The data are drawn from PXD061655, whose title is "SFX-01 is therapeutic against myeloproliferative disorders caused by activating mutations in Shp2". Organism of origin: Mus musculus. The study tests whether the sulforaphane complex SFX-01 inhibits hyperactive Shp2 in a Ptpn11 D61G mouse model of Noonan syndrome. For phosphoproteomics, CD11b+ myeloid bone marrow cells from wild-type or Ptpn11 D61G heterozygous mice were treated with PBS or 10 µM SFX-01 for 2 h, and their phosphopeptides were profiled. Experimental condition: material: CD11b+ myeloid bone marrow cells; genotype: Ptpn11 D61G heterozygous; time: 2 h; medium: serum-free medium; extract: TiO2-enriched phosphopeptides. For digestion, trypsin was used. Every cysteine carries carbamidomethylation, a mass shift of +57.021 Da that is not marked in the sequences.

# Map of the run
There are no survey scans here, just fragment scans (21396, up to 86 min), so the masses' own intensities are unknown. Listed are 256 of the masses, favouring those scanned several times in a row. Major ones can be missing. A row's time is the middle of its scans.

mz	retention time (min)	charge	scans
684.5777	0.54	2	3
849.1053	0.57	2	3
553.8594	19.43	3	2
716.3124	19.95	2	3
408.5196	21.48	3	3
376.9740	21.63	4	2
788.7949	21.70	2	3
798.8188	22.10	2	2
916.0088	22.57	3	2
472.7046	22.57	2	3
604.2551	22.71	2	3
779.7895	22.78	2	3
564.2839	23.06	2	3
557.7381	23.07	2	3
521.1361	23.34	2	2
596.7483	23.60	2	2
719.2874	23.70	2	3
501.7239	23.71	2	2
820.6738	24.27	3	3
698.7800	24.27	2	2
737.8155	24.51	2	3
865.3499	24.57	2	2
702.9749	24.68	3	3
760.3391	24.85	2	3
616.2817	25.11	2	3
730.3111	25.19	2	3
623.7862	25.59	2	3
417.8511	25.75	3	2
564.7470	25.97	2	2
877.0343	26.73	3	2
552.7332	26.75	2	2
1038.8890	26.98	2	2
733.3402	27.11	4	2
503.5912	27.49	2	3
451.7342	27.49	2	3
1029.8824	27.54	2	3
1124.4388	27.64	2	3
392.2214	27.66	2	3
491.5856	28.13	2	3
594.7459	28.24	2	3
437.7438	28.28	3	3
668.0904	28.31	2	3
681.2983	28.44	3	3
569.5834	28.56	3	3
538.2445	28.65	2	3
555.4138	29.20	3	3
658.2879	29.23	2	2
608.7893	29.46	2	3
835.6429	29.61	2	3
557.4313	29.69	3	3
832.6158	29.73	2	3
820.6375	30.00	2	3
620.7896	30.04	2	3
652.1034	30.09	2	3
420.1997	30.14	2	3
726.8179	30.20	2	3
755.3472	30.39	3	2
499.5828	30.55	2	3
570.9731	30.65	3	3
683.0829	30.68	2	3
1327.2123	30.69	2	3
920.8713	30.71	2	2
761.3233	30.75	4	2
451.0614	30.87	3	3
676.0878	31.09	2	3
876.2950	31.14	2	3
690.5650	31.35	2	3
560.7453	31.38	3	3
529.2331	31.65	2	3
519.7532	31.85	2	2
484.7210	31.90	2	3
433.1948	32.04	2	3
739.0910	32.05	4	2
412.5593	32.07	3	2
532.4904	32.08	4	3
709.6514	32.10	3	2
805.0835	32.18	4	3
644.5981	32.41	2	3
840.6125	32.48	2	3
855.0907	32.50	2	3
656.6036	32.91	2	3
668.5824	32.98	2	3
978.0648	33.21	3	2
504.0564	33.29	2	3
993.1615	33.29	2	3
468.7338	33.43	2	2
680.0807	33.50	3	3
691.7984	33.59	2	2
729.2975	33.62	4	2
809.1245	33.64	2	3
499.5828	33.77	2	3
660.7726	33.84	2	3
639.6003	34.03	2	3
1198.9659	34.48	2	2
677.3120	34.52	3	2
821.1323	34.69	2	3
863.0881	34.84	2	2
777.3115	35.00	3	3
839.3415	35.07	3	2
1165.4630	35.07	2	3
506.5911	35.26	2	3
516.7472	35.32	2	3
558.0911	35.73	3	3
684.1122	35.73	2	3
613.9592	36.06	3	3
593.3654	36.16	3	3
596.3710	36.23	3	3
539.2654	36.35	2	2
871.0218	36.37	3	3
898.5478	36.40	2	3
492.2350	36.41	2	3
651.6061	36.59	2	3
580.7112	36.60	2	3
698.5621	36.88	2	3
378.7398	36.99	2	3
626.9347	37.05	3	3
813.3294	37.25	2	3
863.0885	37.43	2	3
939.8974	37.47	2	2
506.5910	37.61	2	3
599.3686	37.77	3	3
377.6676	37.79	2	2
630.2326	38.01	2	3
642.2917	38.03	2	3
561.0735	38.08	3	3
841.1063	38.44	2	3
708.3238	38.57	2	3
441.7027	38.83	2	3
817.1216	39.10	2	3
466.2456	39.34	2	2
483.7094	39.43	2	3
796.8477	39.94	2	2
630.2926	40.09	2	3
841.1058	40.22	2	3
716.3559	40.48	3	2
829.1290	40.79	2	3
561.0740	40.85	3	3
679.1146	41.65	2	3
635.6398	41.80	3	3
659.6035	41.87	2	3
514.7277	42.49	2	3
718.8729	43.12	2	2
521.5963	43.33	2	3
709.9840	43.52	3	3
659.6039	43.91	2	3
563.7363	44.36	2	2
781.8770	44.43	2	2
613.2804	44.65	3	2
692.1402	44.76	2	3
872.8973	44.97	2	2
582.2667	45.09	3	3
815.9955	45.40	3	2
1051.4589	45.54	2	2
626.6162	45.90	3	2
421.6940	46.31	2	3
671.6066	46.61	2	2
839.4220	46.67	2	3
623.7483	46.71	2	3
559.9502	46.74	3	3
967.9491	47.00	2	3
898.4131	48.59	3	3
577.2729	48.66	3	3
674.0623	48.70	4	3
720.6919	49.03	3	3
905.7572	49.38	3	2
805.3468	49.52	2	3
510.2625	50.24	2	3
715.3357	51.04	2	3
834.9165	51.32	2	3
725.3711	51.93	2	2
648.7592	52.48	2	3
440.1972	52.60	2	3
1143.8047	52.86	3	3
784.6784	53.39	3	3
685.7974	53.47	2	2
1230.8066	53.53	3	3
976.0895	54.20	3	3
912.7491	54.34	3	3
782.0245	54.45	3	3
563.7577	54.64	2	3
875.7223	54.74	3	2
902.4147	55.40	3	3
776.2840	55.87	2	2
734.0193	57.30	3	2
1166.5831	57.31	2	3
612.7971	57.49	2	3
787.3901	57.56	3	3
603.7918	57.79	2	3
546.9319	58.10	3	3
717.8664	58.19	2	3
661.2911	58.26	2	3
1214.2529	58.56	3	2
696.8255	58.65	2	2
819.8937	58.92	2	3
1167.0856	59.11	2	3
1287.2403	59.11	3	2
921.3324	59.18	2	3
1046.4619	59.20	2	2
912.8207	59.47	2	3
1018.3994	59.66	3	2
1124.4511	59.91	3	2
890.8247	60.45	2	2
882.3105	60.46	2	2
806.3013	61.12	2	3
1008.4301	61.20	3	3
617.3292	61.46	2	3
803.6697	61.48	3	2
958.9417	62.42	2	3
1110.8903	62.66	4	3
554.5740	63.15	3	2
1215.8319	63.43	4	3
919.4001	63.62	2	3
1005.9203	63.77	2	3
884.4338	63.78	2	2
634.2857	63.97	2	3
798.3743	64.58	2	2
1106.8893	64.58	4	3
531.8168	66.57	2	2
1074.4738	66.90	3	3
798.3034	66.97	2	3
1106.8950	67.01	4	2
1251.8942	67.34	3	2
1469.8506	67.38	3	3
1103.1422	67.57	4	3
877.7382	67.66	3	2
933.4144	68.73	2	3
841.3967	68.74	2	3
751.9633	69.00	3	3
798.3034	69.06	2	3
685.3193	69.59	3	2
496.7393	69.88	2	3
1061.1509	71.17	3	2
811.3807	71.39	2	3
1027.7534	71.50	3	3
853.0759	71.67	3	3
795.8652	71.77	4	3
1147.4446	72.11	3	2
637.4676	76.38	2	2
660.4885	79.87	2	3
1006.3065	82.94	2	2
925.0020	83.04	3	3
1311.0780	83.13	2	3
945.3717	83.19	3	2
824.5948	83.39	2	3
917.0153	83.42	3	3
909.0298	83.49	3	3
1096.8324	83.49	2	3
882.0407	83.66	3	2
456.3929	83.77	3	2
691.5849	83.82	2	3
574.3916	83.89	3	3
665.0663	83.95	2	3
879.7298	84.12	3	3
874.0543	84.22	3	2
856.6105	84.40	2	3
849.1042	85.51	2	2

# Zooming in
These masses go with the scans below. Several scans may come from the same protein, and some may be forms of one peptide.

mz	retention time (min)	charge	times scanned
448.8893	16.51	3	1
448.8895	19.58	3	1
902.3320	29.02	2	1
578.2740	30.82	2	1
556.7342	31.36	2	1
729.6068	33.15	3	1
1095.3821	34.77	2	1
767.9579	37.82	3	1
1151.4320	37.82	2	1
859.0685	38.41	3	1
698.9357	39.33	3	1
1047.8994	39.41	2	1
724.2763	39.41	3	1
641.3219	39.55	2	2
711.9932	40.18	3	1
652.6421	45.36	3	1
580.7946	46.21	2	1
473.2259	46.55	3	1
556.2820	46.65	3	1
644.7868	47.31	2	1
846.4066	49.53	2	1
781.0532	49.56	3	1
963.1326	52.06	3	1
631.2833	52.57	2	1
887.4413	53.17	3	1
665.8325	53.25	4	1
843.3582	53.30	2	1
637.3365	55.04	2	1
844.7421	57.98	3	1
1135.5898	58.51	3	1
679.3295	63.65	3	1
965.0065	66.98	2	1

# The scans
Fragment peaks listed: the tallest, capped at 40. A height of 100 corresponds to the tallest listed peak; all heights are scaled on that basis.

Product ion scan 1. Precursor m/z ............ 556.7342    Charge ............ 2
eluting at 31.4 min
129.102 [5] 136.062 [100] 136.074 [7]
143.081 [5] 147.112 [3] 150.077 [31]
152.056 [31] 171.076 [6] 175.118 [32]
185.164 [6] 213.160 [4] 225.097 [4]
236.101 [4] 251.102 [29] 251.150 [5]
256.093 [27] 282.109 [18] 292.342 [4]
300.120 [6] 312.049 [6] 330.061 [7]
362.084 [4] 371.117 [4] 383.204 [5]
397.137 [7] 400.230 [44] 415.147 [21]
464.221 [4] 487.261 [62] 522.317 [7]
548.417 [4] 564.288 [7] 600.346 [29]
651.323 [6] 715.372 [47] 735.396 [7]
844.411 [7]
Candidate: S[+79.9663]TEDLSPQR
Estimated confidence: 55%
Close rivals: ST[+79.9663]EDLSPQR - 45%
Annotation (first sequence):
171.076 b2-98
175.118 y1
300.120 b3-98
383.204 y3-17
400.230 y3
415.147 b4-98
487.261 y4
600.346 y5
715.372 y6
844.411 y7

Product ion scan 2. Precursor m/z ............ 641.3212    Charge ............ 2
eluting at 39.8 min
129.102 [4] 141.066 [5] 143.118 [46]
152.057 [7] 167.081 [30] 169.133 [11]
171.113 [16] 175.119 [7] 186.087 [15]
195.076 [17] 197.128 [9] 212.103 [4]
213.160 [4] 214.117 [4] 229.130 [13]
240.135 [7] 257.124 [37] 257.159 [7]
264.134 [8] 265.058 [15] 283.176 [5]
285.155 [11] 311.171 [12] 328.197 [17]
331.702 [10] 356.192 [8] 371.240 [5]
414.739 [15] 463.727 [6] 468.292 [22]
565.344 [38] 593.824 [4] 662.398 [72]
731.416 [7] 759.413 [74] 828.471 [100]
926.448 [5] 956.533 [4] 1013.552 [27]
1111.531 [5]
Candidate: AVGGAPS[+79.9663]PPPPVR
Estimated confidence: 99%
Annotation:
143.118 a2
169.133 internal PV-28
171.113 b2
175.119 y1
186.087 internal GGA
197.128 internal PV
214.117 internal VGG
257.159 y2-17
265.058 internal PS[+79.9663]
285.155 b4
328.197 a5
331.702 y6^2
356.192 b5
371.240 y3
414.739 y8-98^2
463.727 y8^2
468.292 y4
565.344 y5
662.398 y6
731.416 y7-98
828.471 y8-98
926.448 y8
956.533 y10-98
1013.552 y11-98
1111.531 y11

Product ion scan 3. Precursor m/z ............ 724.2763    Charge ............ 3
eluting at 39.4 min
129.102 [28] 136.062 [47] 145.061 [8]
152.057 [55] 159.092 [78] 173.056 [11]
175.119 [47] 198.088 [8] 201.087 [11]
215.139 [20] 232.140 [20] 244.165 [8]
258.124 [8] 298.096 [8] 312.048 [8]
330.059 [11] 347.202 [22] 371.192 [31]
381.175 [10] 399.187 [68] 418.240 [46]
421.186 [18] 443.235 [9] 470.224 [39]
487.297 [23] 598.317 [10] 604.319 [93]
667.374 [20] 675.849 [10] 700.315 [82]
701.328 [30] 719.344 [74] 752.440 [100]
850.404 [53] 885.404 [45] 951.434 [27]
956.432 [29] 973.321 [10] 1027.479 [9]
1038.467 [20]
Candidate: DGNTCHCQCSTMDWATAR
Estimated confidence: 99%
Annotation:
145.061 a2
159.092 imm(W)
173.056 b2
175.119 y1
258.124 internal WA
298.096 internal CH
347.202 y3
418.240 y4
604.319 y5
701.328 y6-18
719.344 y6
951.434 y8
973.321 b8
1038.467 y9

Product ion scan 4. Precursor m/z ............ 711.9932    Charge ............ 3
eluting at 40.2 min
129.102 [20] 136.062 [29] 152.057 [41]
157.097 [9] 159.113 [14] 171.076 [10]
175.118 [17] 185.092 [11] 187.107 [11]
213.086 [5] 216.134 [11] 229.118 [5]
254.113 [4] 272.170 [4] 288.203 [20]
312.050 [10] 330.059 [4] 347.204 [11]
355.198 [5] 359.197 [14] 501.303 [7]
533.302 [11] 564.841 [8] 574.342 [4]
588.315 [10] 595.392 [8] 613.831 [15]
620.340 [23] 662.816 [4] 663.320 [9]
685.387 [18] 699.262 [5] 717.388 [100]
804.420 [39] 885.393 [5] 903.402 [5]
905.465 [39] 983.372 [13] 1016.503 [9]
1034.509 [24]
Candidate: SKSDS[+79.9663]DTLSVETSPSSVATR
Estimated confidence: 35%
Close rivals: SKS[+79.9663]DSDTLSVETSPSSVATR - 35%; SKSDSDT[+79.9663]LSVETSPSSVATR - 25%
Annotation (first sequence):
157.097 internal SP-28
159.113 internal SV-28
175.118 y1
185.092 internal SP
187.107 internal SV
216.134 b2
229.118 internal VE
347.204 y3
359.197 y7^2
533.302 y5
620.340 y6
717.388 y7
804.420 y8
903.402 b9-98
905.465 y9
983.372 b9-18
1016.503 y10-18
1034.509 y10

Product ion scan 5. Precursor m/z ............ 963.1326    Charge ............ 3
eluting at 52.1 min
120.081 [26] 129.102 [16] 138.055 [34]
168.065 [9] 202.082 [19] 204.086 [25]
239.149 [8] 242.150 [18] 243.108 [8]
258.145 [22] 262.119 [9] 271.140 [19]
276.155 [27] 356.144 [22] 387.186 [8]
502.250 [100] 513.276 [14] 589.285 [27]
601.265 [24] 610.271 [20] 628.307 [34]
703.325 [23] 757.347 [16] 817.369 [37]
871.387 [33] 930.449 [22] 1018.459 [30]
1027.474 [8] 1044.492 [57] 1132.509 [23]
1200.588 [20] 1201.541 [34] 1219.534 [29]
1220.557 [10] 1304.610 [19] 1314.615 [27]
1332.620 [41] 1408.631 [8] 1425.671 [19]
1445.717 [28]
Candidate: VRQEDENFNSLLQNGVNLNNSPEEK
Estimated confidence: 99%
Annotation:
120.081 b2-17^2
129.102 y1-18
202.082 internal NS
239.149 b2-17
242.150 internal LQ
243.108 internal QN
258.145 y2-18
262.119 internal NF
271.140 internal NGV
276.155 y2
356.144 internal PEE
387.186 y3-18
502.250 y4
513.276 b4
589.285 y5
601.265 b10-18^2
610.271 b10^2
628.307 b5
703.325 y6
757.347 b6
817.369 y7
871.387 b7
930.449 y8
1018.459 b8
1027.474 y9-17
1044.492 y9
1132.509 b9
1200.588 y11
1201.541 b10-18
1219.534 b10
1314.615 y12
1332.620 b11
1425.671 y13-17
1445.717 b12

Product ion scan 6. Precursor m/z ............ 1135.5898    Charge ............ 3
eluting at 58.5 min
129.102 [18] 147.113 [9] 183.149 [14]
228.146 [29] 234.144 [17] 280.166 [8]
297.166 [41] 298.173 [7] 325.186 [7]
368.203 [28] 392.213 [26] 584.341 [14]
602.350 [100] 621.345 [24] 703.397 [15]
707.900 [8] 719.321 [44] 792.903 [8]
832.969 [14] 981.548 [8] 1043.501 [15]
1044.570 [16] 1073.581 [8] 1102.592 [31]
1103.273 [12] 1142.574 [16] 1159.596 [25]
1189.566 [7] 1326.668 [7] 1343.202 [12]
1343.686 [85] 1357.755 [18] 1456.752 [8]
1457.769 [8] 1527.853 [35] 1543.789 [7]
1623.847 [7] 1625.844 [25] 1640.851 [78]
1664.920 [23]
Candidate: RAS[+79.9663]AGPVPGAVVIAEGLHPSLPSPTGNSTPLGTSK with an M+2 precursor
Estimated confidence: 99%
Annotation:
129.102 y1-18
147.113 y1
228.146 b2
234.144 y2
297.166 b3-98
325.186 internal AGPV
368.203 b4-98
392.213 y4
584.341 y6-18
602.350 y6
621.345 b7-98
703.397 y7
707.900 b16-98^2
719.321 b7
832.969 b18-98^2
981.548 b21-98^2
1043.501 b11
1073.581 b23-98^2
1142.574 b12
1159.596 y12
1326.668 b14
1343.686 y14
1357.755 b15-98
1456.752 y15
1527.853 b17-98
1543.789 y16
1623.847 y34^2
1625.844 b17
1640.851 y17
1664.920 b18-98

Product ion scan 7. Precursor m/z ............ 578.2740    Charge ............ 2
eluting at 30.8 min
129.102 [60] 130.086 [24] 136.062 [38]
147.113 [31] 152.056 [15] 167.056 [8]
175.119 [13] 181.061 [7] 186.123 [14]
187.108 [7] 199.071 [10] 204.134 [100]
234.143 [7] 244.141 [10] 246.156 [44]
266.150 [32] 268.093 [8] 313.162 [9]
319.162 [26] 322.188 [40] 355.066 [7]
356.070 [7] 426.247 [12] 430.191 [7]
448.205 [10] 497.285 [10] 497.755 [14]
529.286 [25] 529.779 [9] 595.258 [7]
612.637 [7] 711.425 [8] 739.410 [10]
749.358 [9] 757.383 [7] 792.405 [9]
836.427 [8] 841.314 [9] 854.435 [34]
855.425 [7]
Candidate: RSS[+79.9663]LAIEDGK
Estimated confidence: 90%
Close rivals: RS[+79.9663]SLAIEDGK - 5%
Annotation (first sequence):
129.102 y1-18
130.086 y1-17
147.113 y1
186.123 y2-18
187.108 y2-17
204.134 y2
244.141 b2
313.162 b3-98
319.162 y3
426.247 b4-98
430.191 y4-18
448.205 y4
497.285 b5-98
529.286 parent-98^2
595.258 b5
739.410 b7-98
854.435 b8-98

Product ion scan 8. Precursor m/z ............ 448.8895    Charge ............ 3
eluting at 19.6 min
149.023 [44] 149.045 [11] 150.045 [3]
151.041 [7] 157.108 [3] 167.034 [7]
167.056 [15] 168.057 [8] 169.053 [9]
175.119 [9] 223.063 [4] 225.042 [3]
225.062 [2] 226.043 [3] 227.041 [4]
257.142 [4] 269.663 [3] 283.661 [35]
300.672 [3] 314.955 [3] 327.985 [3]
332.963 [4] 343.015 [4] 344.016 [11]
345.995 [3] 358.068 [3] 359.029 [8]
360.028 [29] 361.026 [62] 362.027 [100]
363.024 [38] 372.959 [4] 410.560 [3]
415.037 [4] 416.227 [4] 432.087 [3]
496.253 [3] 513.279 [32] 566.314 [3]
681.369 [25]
Candidate: RRPSS[+79.9663]PAPGPSR
Estimated confidence: 75%
Close rivals: RRPS[+79.9663]SPAPGPSR - 10%
Annotation (first sequence):
157.108 b2^2
175.119 y1
257.142 y5^2
283.661 b5-98^2
416.227 y4
496.253 y5-17
513.279 y5
566.314 b5-98
681.369 y7

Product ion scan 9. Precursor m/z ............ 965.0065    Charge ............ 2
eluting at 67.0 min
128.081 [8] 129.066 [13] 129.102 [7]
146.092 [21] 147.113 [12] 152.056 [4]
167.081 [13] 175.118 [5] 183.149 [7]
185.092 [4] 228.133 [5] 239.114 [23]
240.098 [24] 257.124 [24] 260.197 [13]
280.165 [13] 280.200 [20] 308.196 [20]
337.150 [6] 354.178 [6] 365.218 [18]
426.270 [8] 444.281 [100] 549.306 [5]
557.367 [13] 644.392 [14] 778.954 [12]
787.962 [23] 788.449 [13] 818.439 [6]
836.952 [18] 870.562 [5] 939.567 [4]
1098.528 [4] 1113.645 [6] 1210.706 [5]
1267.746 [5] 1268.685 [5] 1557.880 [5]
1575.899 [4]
Candidate: QQPPLGPS[+79.9663]SSLLSLPSLK
Estimated confidence: 40%
Close rivals: QQPPLGPSSS[+79.9663]LLSLPSLK - 30%; QQPPLGPSS[+79.9663]SLLSLPSLK - 25%
Annotation (first sequence):
129.102 y1-18
147.113 y1
167.081 internal PS-18
185.092 internal PS
239.114 b2-18
240.098 b2-17
257.124 b2
260.197 y2
308.196 internal PPL
337.150 b3-17
354.178 b3
365.218 internal PPLG
426.270 y4-18
444.281 y4
557.367 y5
644.392 y6
787.962 y16-98^2
836.952 y16^2
870.562 y8
1113.645 y11-98
1210.706 y12-98

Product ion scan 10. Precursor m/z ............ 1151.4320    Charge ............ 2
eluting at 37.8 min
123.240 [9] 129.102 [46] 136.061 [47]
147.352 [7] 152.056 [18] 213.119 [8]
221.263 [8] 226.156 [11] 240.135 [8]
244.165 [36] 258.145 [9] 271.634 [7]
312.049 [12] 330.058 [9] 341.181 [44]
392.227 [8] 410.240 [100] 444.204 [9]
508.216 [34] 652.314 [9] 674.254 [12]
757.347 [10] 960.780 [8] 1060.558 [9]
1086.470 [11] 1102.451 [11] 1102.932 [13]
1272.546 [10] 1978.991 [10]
Candidate: KEADDDEEADDDVSEMPS[+79.9663]PK
Estimated confidence: 90%
Annotation:
129.102 y1-18
226.156 y2-18
240.135 b2-18
244.165 y2
258.145 b2
410.240 y4-98
444.204 b4
508.216 y4
674.254 b6
757.347 y7-98
1086.470 y10-98
1102.451 parent-98^2
1272.546 y12-98

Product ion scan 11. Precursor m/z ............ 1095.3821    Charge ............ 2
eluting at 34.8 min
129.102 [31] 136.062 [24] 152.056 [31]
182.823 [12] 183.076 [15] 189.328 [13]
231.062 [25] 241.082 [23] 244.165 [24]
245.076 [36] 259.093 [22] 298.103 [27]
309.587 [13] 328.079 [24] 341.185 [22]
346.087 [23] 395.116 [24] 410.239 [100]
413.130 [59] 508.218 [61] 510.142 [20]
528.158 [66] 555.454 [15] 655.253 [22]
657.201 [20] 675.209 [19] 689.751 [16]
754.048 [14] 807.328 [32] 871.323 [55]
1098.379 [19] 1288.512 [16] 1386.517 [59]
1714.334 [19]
Candidate: EADDDEEADDDVSEM[+15.9949]PS[+79.9663]PK
Estimated confidence: 90%
Annotation:
129.102 y1-18
183.076 b2-18
231.062 internal DD
241.082 internal EE-18
244.165 y2
245.076 internal DE
259.093 internal EE
298.103 b3-18
346.087 internal DDD
410.239 y4-98
413.130 b4-18
508.218 y4
528.158 b5-18
655.253 y5
657.201 b6-18
675.209 b6
807.328 y7-64
871.323 y7
1386.517 y12

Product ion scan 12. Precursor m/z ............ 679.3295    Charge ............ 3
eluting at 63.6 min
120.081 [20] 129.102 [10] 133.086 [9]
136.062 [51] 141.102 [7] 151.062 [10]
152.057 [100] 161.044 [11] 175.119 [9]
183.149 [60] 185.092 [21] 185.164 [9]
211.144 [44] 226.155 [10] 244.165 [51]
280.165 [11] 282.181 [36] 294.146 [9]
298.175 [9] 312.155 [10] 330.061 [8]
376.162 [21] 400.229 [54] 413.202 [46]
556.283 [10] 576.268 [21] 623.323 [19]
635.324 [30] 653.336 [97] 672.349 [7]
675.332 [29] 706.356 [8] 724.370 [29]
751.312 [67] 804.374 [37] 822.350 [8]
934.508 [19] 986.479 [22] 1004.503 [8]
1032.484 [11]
Candidate: PSLDYVELSPLAPSS[+79.9663]PQR
Estimated confidence: 85%
Close rivals: PSLDYVELSPLAPS[+79.9663]SPQR - 15%
Annotation (first sequence):
175.119 y1
183.149 internal PL-28
185.092 b2
211.144 internal PL
280.165 b3-18
282.181 internal PLA
298.175 b3
376.162 y6^2
400.229 y3
413.202 b4
556.283 y5-98
576.268 b5
653.336 y6-98
675.332 b6
724.370 y7-98
751.312 y6
804.374 b7
822.350 y7
934.508 y9-98
986.479 b9-18
1032.484 y9

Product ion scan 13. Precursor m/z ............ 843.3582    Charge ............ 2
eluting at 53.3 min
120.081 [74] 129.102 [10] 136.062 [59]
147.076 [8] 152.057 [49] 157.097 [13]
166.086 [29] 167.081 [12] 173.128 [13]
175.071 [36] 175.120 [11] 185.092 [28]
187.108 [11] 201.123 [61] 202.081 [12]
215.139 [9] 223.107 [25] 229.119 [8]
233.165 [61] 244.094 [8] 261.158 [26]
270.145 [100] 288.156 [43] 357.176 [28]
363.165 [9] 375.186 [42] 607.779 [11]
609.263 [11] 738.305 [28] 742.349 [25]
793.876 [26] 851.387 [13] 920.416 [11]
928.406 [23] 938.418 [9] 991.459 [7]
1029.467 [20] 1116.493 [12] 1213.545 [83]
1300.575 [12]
Candidate: not identified

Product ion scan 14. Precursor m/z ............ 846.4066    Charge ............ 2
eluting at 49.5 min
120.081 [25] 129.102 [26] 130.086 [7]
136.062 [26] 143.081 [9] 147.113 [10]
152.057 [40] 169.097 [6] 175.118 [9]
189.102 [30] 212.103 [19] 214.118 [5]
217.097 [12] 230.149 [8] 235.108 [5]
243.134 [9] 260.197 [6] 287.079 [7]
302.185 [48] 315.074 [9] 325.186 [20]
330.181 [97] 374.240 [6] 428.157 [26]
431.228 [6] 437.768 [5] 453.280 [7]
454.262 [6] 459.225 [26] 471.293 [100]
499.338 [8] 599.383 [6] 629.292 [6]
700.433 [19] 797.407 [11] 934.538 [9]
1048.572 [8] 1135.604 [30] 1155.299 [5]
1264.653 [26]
Candidate: S[+79.9663]FLESNSFTKPNLK
Estimated confidence: 99%
Annotation:
120.081 imm(F)
129.102 y1-18
130.086 y1-17
147.113 y1
212.103 internal PN
217.097 b2-98
230.149 internal TK
235.108 internal SF
243.134 internal LE
260.197 y2
287.079 a2
315.074 b2
325.186 internal PNL
330.181 b3-98
374.240 y3
428.157 b3
453.280 y4-18
454.262 y4-17
459.225 b4-98
471.293 y4
599.383 y5
700.433 y6
797.407 parent-98^2
934.538 y8
1048.572 y9
1135.604 y10
1264.653 y11

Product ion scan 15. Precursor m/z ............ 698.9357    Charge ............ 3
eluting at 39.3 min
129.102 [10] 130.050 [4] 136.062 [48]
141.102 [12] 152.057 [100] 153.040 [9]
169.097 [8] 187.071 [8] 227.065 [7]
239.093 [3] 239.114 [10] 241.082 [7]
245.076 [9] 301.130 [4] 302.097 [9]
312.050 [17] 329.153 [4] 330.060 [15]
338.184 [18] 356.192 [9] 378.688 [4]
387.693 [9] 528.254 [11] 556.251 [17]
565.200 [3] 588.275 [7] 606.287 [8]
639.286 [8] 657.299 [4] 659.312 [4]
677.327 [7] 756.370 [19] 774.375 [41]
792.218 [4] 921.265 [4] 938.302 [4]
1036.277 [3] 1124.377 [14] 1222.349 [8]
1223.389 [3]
Candidate: GGHS[+79.9663]DEEEDEGVPASYHTV
Estimated confidence: 99%
Annotation:
302.097 internal DEG
338.184 y3-18
356.192 y3
378.688 y7-18^2
387.693 y7^2
556.251 internal PASYH
565.200 b6-98
588.275 y5-18
606.287 y5
657.299 internal PASYHT
659.312 y6-18
677.327 y6
756.370 y7-18
774.375 y7
792.218 b7
921.265 b8
938.302 b9-98
1036.277 b9
1124.377 b11-98
1222.349 b11

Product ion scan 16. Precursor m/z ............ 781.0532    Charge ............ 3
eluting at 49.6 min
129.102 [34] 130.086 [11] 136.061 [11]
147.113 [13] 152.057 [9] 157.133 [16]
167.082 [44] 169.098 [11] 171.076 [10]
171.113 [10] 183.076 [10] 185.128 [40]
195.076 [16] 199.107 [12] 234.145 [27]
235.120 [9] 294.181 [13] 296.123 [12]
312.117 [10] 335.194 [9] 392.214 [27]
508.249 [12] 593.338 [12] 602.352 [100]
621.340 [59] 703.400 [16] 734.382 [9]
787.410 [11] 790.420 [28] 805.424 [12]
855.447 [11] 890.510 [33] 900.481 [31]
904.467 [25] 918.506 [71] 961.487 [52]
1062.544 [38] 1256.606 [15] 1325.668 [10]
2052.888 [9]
Candidate: IAEGLHPSLPS[+79.9663]PTGNSTPLGTSK
Estimated confidence: 98%
Annotation:
129.102 y1-18
130.086 y1-17
147.113 y1
157.133 a2
171.113 internal GL
185.128 b2
199.107 internal PT
234.145 y2
235.120 internal HP
335.194 y3
392.214 y4
593.338 a6
602.352 y6
621.340 b6
703.400 y7
787.410 b8-18
805.424 b8
890.510 a9
904.467 y9
918.506 b9
961.487 y10
1062.544 y11
1325.668 y14-98

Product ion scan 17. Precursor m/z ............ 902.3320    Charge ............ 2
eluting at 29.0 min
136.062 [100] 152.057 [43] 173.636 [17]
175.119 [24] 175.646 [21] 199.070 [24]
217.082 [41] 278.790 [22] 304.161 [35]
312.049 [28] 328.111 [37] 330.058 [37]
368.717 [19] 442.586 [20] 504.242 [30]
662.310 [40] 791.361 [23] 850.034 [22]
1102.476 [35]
Candidate: EESEEGNS[+79.9663]AESAAEER
Estimated confidence: 90%
Annotation:
175.119 y1
304.161 y2
328.111 b3-18
504.242 y4
662.310 y6
791.361 y7
1102.476 y11-98

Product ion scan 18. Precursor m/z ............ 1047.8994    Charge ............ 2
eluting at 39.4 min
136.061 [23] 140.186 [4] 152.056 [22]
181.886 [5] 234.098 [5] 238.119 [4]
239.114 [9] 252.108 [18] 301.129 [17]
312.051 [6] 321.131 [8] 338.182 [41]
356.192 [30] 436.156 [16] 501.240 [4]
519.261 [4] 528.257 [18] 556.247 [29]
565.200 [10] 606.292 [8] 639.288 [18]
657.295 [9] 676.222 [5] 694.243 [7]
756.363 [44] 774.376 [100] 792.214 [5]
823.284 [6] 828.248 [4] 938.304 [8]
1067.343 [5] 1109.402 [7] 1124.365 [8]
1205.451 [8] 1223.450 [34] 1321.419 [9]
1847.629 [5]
The same neutral mass as scan 15, in a different charge state and at about the same time. Shared peaks include scan 15's b7, y3, y5 and y7.
Candidate: GGHS[+79.9663]DEEEDEGVPASYHTV
Estimated confidence: 99%
Annotation:
234.098 b3-18
239.114 internal HT
252.108 b3
301.129 internal YH
321.131 b4-98
338.182 y3-18
356.192 y3
436.156 b5-98
501.240 y4-18
556.247 internal PASYH
565.200 b6-98
606.292 y5
657.295 internal PASYHT
694.243 b7-98
756.363 y7-18
774.376 y7
792.214 b7
823.284 b8-98
938.304 b9-98
1067.343 b10-98
1124.365 b11-98
1223.450 b12-98
1321.419 b12

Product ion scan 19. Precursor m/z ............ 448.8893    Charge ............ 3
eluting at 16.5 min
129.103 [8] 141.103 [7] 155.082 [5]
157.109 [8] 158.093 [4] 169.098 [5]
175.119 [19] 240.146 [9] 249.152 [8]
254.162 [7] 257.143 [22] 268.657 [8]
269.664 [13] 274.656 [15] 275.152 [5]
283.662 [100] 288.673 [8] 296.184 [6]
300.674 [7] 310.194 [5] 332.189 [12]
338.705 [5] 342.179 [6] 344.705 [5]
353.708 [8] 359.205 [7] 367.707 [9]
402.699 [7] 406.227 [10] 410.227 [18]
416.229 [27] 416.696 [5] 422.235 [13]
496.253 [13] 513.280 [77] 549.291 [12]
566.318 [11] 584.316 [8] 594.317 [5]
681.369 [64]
Candidate: RRPSS[+79.9663]PAPGPSR
Estimated confidence: 85%
Close rivals: RRPS[+79.9663]SPAPGPSR - 15%
Annotation (first sequence):
141.103 internal PA-28
155.082 internal PG
157.109 b2^2
158.093 y1-17
169.098 internal PA
175.119 y1
240.146 b4-18^2
249.152 b4^2
254.162 internal RP
257.143 y5^2
283.662 b5-98^2
296.184 b2-17
332.189 b6-98^2
342.179 y3-17
359.205 y3
367.707 b7-98^2
416.229 y4
416.696 b7^2
496.253 y5-17
513.280 y5
566.318 b5-98
584.316 y6
681.369 y7

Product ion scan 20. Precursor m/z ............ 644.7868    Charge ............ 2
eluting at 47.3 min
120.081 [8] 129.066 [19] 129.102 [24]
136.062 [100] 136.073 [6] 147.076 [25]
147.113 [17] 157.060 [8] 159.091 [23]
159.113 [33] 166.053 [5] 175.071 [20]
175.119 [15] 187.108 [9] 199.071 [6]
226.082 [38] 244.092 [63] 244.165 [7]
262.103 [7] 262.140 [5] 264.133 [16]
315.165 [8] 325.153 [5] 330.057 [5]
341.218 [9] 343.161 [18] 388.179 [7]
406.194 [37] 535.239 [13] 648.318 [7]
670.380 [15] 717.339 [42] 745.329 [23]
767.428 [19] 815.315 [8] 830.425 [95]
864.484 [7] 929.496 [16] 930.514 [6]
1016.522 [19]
Candidate: SSSVLS[+79.9663]LEGSDK
Estimated confidence: 99%
Annotation:
129.102 y1-18
147.076 a2
147.113 y1
157.060 b2-18
159.113 internal SV-28
175.071 b2
187.108 internal SV
244.092 b3-18
262.103 b3
262.140 y2
343.161 b4-18
388.179 y4-18
406.194 y4
535.239 y5
648.318 y6
717.339 y7-98
815.315 y7
830.425 y8-98
929.496 y9-98
1016.522 y10-98

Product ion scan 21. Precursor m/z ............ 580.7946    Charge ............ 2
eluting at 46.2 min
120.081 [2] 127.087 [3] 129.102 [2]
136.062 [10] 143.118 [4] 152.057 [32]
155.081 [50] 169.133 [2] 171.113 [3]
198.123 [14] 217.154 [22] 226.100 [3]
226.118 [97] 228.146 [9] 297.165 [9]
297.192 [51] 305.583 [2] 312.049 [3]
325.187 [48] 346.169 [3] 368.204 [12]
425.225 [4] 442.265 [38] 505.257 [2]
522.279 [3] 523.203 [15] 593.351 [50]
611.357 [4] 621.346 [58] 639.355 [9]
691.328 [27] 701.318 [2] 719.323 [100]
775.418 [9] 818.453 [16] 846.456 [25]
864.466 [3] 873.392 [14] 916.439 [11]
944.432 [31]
Candidate: RAS[+79.9663]AGPVPGAVV
Estimated confidence: 99%
Annotation:
127.087 internal GP-28
143.118 internal AV-28
155.081 internal GP
171.113 internal AV
217.154 y2
226.118 internal AGP
228.146 b2
297.165 b3-98
325.187 internal AGPV
368.204 b4-98
425.225 b5-98
442.265 y5
522.279 b6-98
523.203 b5
621.346 b7-98
691.328 a7
701.318 b7-18
719.323 b7
775.418 b9-98
846.456 b10-98
873.392 b9
916.439 a10
944.432 b10

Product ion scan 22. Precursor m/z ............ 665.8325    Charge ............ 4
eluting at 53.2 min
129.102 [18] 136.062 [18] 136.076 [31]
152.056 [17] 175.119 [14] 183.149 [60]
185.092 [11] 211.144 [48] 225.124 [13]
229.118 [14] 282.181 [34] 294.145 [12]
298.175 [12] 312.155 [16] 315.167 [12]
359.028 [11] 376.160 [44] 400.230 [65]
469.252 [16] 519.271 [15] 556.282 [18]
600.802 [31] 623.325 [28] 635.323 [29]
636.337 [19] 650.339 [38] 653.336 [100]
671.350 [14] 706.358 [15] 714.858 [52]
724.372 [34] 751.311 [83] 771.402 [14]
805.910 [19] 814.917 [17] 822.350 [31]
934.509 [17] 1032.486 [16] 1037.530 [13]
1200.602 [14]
Compared with scan 12, the neutral mass is about 624.33 Da heavier. Shared peaks include scan 12's y1, y3, y6, y6^2, y7 and y9. Shifted by that mass: that scan's b4 to 1037.530 (b10 here), b5 to 1200.602 (b11 here).
Candidate: KADGPRPSLDYVELSPLAPSS[+79.9663]PQR
Estimated confidence: 95%
Annotation:
136.076 imm(Y)
175.119 y1
183.149 internal PL-28
185.092 internal PS
211.144 internal PL
229.118 internal LD
282.181 internal PLA
298.175 internal PSL
315.167 b3
376.160 y6^2
400.230 y3
469.252 y4-98
519.271 b10^2
556.282 y5-98
600.802 b11^2
650.339 b12^2
653.336 y6-98
714.858 b13^2
724.372 y7-98
751.311 y6
771.402 b14^2
805.910 b15-18^2
814.917 b15^2
822.350 y7
934.509 y9-98
1032.486 y9
1037.530 b10
1200.602 b11

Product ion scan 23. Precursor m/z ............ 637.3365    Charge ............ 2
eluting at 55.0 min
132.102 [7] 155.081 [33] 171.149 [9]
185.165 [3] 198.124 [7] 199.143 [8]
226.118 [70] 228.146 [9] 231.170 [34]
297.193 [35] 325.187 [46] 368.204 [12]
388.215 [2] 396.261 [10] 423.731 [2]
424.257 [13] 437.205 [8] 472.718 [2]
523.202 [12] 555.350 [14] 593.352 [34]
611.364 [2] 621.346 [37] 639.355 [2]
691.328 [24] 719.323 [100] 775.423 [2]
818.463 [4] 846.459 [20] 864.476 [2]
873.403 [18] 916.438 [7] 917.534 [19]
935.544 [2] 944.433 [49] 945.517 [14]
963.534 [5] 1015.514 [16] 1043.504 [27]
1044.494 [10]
Against scan 21, the neutral mass is about 113.08 Da heavier. Recurring here: that scan's b2, b5, b7, b9 and b10. Moved by the same mass: that scan's y5 to 555.350 (y6 here).
Candidate: RAS[+79.9663]AGPVPGAVVI
Estimated confidence: 99%
Annotation:
132.102 y1
155.081 internal GP
171.149 internal VV-28
199.143 internal VV
226.118 internal AGP
228.146 b2
231.170 y2
325.187 internal AGPV
368.204 b4-98
388.215 b9-98^2
423.731 b10-98^2
424.257 internal PGAVV
437.205 b9^2
472.718 b10^2
523.202 b5
555.350 y6
621.346 b7-98
691.328 a7
719.323 b7
775.423 b9-98
846.459 b10-98
873.403 b9
916.438 a10
944.433 b10
945.517 b11-98
1015.514 a11
1043.504 b11

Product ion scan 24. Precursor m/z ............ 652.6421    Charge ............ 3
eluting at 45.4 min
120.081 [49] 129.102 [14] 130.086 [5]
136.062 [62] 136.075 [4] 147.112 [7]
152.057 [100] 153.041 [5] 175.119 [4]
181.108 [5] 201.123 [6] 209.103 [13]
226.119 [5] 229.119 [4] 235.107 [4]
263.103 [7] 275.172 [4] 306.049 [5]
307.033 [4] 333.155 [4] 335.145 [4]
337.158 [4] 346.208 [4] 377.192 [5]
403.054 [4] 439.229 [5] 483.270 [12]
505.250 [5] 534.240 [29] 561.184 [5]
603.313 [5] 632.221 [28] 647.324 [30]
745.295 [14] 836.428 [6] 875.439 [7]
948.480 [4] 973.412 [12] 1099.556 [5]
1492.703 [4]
Candidate: HAGS[+79.9663]AGALLDFGQPAHAQK
Estimated confidence: 99%
Annotation:
120.081 imm(F)
129.102 y1-18
130.086 y1-17
147.112 y1
181.108 a2
201.123 internal LD-28
209.103 b2
226.119 internal QP
229.119 internal LD
235.107 internal DF-28
263.103 internal DF
275.172 y2
333.155 internal FGQ
335.145 b4-98
346.208 y3
377.192 internal PAHA
483.270 y4
505.250 internal PAHAQ
534.240 b7-98
561.184 b6
632.221 b7
647.324 b8-98
745.295 b8
836.428 y8
875.439 b10-98
973.412 b10

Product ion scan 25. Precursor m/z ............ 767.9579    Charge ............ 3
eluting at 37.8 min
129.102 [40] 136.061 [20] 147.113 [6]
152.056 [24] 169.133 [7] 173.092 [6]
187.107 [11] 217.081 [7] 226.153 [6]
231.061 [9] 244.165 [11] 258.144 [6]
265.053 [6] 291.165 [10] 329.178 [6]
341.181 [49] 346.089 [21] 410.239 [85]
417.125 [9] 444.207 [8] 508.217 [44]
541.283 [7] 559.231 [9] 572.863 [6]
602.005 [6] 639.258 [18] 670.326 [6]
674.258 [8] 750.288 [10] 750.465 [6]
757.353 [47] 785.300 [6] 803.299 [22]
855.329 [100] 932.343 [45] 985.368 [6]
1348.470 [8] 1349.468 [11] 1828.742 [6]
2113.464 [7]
Same neutral mass as scan 10, in a different charge state and at about the same time. The peaks in common include that scan's b2, b4, b6, y2 and y4.
Candidate: KEADDDEEADDDVSEMPS[+79.9663]PK
Estimated confidence: 99%
Annotation:
129.102 y1-18
147.113 y1
187.107 internal VS
217.081 internal SE
226.153 y2-18
231.061 internal DD
244.165 y2
258.144 b2
329.178 b3
346.089 internal DDD
410.239 y4-98
417.125 internal ADDD
444.207 b4
508.217 y4
541.283 y5-98
559.231 b5
639.258 y5
670.326 y6-98
674.258 b6
750.288 y13^2
757.353 y7-98
785.300 b7-18
803.299 b7
855.329 y7
932.343 b8
985.368 b9-18
1348.470 b12
1349.468 b12+i

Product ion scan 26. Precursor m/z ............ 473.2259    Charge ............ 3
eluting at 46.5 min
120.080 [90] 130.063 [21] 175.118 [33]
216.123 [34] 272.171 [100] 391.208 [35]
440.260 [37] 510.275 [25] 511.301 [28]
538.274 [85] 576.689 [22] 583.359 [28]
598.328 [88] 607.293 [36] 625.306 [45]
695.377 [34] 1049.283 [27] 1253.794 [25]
Candidate: RFSFSPSAVS[+79.9663]PR
Estimated confidence: 99%
Annotation:
120.080 imm(F)
175.118 y1
272.171 y2
391.208 b3
440.260 y4-98
511.301 y5-98
538.274 b4
598.328 y6-98
607.293 b5-18
625.306 b5
695.377 y7-98

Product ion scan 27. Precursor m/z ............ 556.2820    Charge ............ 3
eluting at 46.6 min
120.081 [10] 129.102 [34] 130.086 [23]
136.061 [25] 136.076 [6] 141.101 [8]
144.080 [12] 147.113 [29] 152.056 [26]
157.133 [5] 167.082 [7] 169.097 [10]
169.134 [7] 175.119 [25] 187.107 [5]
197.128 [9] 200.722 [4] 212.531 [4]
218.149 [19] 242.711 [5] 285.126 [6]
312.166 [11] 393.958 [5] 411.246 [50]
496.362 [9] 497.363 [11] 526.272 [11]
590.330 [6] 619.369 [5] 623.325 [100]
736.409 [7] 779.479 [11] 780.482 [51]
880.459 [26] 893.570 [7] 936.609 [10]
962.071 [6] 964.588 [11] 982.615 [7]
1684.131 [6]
Candidate: VPALAS[+79.9663]PAGSLPDHVR
Estimated confidence: 90%
Annotation:
169.134 a2
175.119 y1
197.128 b2
312.166 y5^2
411.246 y3
526.272 y4
623.325 y5
736.409 y6
880.459 y8

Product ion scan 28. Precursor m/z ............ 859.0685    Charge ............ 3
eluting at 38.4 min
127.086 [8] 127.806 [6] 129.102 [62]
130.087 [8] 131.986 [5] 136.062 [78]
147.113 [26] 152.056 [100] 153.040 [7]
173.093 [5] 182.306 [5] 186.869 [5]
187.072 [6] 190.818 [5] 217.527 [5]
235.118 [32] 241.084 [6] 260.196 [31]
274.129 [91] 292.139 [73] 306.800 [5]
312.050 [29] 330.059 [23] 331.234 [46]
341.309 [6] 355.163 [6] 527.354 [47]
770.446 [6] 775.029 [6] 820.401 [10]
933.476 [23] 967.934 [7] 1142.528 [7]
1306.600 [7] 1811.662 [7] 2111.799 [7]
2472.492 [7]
Candidate: GPHPSSTVGLEEDSGKESSS[+79.9663]PVALK
Estimated confidence: 55%
Close rivals: GPHPSSTVGLEEDSGKES[+79.9663]SSPVALK - 20%; GPHPSSTVGLEEDSGKESS[+79.9663]SPVALK - 10%
Annotation (first sequence):
127.086 a2
129.102 y1-18
130.087 y1-17
147.113 y1
235.118 internal PH
260.196 y2
274.129 b3-18
292.139 b3
331.234 y3
527.354 y5
770.446 y8-98
820.401 b9
933.476 b10
1142.528 y22^2
1306.600 b13

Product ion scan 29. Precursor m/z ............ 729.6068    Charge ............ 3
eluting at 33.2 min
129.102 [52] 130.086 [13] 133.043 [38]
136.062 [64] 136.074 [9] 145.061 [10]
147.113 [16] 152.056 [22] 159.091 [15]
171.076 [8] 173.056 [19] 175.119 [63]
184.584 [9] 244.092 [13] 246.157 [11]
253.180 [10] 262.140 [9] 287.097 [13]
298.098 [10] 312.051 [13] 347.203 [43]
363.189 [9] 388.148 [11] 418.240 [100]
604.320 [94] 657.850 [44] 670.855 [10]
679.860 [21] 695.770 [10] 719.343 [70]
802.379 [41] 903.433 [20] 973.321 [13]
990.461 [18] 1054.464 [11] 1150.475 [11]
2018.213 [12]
Compared with scan 3, this peptide measures about 15.99 Da heavier. Recurring here: that scan's b2, b8, y1, y3, y4, y5 and y6. Moved by the same mass: that scan's y9 to 1054.464.
Candidate: DGNTCHCQCSTM[+15.9949]DWATAR
Estimated confidence: 99%
Annotation:
133.043 imm(C(cam))
145.061 a2
159.091 imm(W)
173.056 b2
175.119 y1
246.157 y2
287.097 b3
298.098 internal CH
347.203 y3
388.148 b4
418.240 y4
604.320 y5
719.343 y6
802.379 y7-64
903.433 y8-64
973.321 b8
990.461 y9-64
1054.464 y9

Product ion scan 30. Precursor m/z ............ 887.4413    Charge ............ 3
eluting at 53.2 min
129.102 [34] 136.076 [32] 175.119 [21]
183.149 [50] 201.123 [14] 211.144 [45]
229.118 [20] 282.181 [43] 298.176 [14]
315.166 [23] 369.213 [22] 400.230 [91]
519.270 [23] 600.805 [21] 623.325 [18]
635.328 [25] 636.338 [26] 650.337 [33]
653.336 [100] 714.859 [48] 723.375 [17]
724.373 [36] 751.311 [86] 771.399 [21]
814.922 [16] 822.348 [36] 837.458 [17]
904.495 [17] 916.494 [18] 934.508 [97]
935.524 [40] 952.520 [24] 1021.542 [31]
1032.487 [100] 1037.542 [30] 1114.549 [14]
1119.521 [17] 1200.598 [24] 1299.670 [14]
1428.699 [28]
The same neutral mass as scan 22, in a different charge state and at about the same time. The peaks in common include that scan's b13^2, b14^2, b15^2, y1, y3, y6, y7 and y9.
Candidate: KADGPRPSLDYVELSPLAPSS[+79.9663]PQR
Estimated confidence: 90%
Close rivals: KADGPRPSLDYVELSPLAPS[+79.9663]SPQR - 10%
Annotation (first sequence):
136.076 imm(Y)
175.119 y1
183.149 internal PL-28
201.123 internal SL
211.144 internal PL
229.118 internal LD
282.181 internal PLA
298.176 internal PSL
315.166 b3
369.213 internal SPLA
400.230 y3
519.270 b10^2
600.805 b11^2
650.337 b12^2
653.336 y6-98
714.859 b13^2
724.373 y7-98
751.311 y6
771.399 b14^2
814.922 b15^2
822.348 y7
837.458 y8-98
904.495 b9-18
934.508 y9-98
1021.542 y10-98
1032.487 y9
1037.542 b10
1119.521 y10
1200.598 b11
1299.670 b12
1428.699 b13

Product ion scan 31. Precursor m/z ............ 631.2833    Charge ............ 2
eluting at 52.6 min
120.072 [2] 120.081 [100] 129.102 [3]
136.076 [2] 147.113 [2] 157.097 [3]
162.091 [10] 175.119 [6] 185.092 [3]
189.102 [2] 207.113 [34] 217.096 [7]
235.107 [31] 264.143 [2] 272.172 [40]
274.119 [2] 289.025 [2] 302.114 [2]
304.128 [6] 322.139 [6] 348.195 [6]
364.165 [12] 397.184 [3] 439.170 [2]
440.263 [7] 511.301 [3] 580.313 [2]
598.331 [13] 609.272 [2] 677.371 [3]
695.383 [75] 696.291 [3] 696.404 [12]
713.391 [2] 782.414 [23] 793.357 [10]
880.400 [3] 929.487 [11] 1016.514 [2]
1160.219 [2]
Compared with scan 26, the neutral mass is about 156.10 Da lighter. Shared peaks include that scan's y1 and y2. Shifted by that mass: that scan's b3 to 235.107 (b2 here).
Candidate: FSFSPSAVS[+79.9663]PR
Estimated confidence: 99%
Annotation:
120.081 imm(F)
157.097 internal SP-28
175.119 y1
185.092 internal SP
207.113 a2
217.096 b2-18
235.107 b2
272.172 y2
304.128 internal SFS-18
322.139 internal SFS
348.195 y7-98^2
364.165 b3-18
397.184 y7^2
439.170 y3
440.263 y4-98
511.301 y5-98
598.331 y6-98
609.272 y5
695.383 y7-98
782.414 y8-98
793.357 y7
880.400 y8
929.487 y9-98
1016.514 y10-98

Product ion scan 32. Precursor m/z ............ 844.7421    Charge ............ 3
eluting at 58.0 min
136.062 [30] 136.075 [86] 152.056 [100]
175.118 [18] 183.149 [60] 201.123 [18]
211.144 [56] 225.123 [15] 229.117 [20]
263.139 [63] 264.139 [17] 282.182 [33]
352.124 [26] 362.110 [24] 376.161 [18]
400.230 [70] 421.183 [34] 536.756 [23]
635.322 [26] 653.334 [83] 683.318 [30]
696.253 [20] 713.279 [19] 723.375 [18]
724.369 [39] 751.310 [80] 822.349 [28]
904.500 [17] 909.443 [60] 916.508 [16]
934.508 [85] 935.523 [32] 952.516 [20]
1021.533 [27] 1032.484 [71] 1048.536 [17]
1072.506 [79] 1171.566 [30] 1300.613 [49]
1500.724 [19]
Relative to scan 22, the neutral mass is about 128.10 Da lighter. Shared peaks include scan 22's y1, y3, y6, y6^2, y7 and y9. Shifted by that mass, divided by the ion's charge: that scan's b10 to 909.443 (b9 here), b11 to 1072.506 (b10 here), b11^2 to 536.756 (b10^2 here).
Candidate: ADGPRPSLDYVELSPLAPSS[+79.9663]PQR
Estimated confidence: 80%
Close rivals: ADGPRPSLDYVELSPLAPS[+79.9663]SPQR - 5%
Annotation (first sequence):
136.075 imm(Y)
175.118 y1
183.149 internal PL-28
201.123 internal SL
211.144 internal PL
229.117 internal LD
263.139 internal YV
282.182 internal PLA
376.161 y6^2
400.230 y3
536.756 b10^2
653.334 y6-98
724.369 y7-98
751.310 y6
822.349 y7
909.443 b9
934.508 y9-98
1021.533 y10-98
1032.484 y9
1072.506 b10
1171.566 b11
1300.613 b12
1500.724 b14

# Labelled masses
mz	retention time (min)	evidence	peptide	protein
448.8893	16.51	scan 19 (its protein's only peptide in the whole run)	RRPSS[+79.9663]PAPGPSR (site uncertain)	Cenpa (rests on one peptide)
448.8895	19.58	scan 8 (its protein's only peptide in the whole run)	RRPSS[+79.9663]PAPGPSR (site uncertain)	Cenpa (rests on one peptide)
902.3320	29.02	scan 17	EESEEGNS[+79.9663]AESAAEER	Dnmt1
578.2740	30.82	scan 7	RSS[+79.9663]LAIEDGK (site uncertain)	Plekhg3
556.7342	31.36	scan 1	S[+79.9663]TEDLSPQR (site uncertain)	Erbin
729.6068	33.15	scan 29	DGNTCHCQCSTM[+15.9949]DWATAR	Retnlg
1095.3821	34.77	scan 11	EADDDEEADDDVSEM[+15.9949]PS[+79.9663]PK	Dnmt1
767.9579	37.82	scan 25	KEADDDEEADDDVSEMPS[+79.9663]PK	Dnmt1
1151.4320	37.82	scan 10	KEADDDEEADDDVSEMPS[+79.9663]PK	Dnmt1
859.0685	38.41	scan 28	GPHPSSTVGLEEDSGKESSS[+79.9663]PVALK (site uncertain)	Plekhg3
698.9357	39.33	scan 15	GGHS[+79.9663]DEEEDEGVPASYHTV	Gbf1
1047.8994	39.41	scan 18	GGHS[+79.9663]DEEEDEGVPASYHTV	Gbf1
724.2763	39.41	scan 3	DGNTCHCQCSTMDWATAR	Retnlg
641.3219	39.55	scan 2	AVGGAPS[+79.9663]PPPPVR	Tbc1d10b
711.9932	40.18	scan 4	SKSDS[+79.9663]DTLSVETSPSSVATR (site uncertain)	Dnmt1
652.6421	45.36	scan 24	HAGS[+79.9663]AGALLDFGQPAHAQK	Plekhg3
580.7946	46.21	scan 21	RAS[+79.9663]AGPVPGAVV	Tbc1d10b
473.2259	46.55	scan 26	RFSFSPSAVS[+79.9663]PR	Plekhg3
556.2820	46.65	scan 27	VPALAS[+79.9663]PAGSLPDHVR	Dnmt1
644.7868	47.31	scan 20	SSSVLS[+79.9663]LEGSDK	Plekhg3
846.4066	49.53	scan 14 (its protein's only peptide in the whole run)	S[+79.9663]FLESNSFTKPNLK	Zfc3h1 (rests on one peptide)
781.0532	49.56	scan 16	IAEGLHPSLPS[+79.9663]PTGNSTPLGTSK	Tbc1d10b
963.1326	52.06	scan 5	VRQEDENFNSLLQNGVNLNNSPEEK	Erbin
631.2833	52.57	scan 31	FSFSPSAVS[+79.9663]PR	Plekhg3
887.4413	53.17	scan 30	KADGPRPSLDYVELSPLAPSS[+79.9663]PQR (site uncertain)	Triobp
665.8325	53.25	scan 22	KADGPRPSLDYVELSPLAPSS[+79.9663]PQR	Triobp
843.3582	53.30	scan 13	no label	-
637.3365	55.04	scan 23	RAS[+79.9663]AGPVPGAVVI	Tbc1d10b
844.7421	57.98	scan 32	ADGPRPSLDYVELSPLAPSS[+79.9663]PQR (site uncertain)	Triobp
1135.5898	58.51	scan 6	RAS[+79.9663]AGPVPGAVVIAEGLHPSLPSPTGNSTPLGTSK with an M+2 precursor	Tbc1d10b
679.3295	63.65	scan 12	PSLDYVELSPLAPSS[+79.9663]PQR (site uncertain)	Triobp
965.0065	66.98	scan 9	QQPPLGPS[+79.9663]SSLLSLPSLK (site uncertain)	Tbc1d10b

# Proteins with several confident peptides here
- Scans 1 and 5: 2 peptides of Erbin (Erbin, Q80TH2). These scans cover residues 692-716 and 849-857 of its 1402 residues.
- Scans 2, 6, 9, 16, 21 and 23: 6 peptides of TBC1 domain family member 10B (Tbc1d10b, Q8BHL3). These scans cover residues 635-652 and 658-705 of its 798 residues.
- Scans 4, 10, 11, 17, 25 and 27: 5 peptides of DNA (cytosine-5)-methyltransferase 1 (Dnmt1, P13864). These scans cover residues 10-25, 138-157, 180-195 and 700-719 of its 1620 residues.
- Scans 7, 20, 24, 26, 28 and 31: 6 peptides of Pleckstrin homology domain-containing family G member 3 (Plekhg3, Q4VAC9). These scans cover residues 499-517, 735-744, 757-768, 1132-1143 and 1272-1296 of its 1341 residues.
- Scans 12, 22, 30 and 32: 3 peptides of TRIO and F-actin-binding protein (Triobp, Q99KW3). These scans cover residues 1584-1607 of its 2014 residues.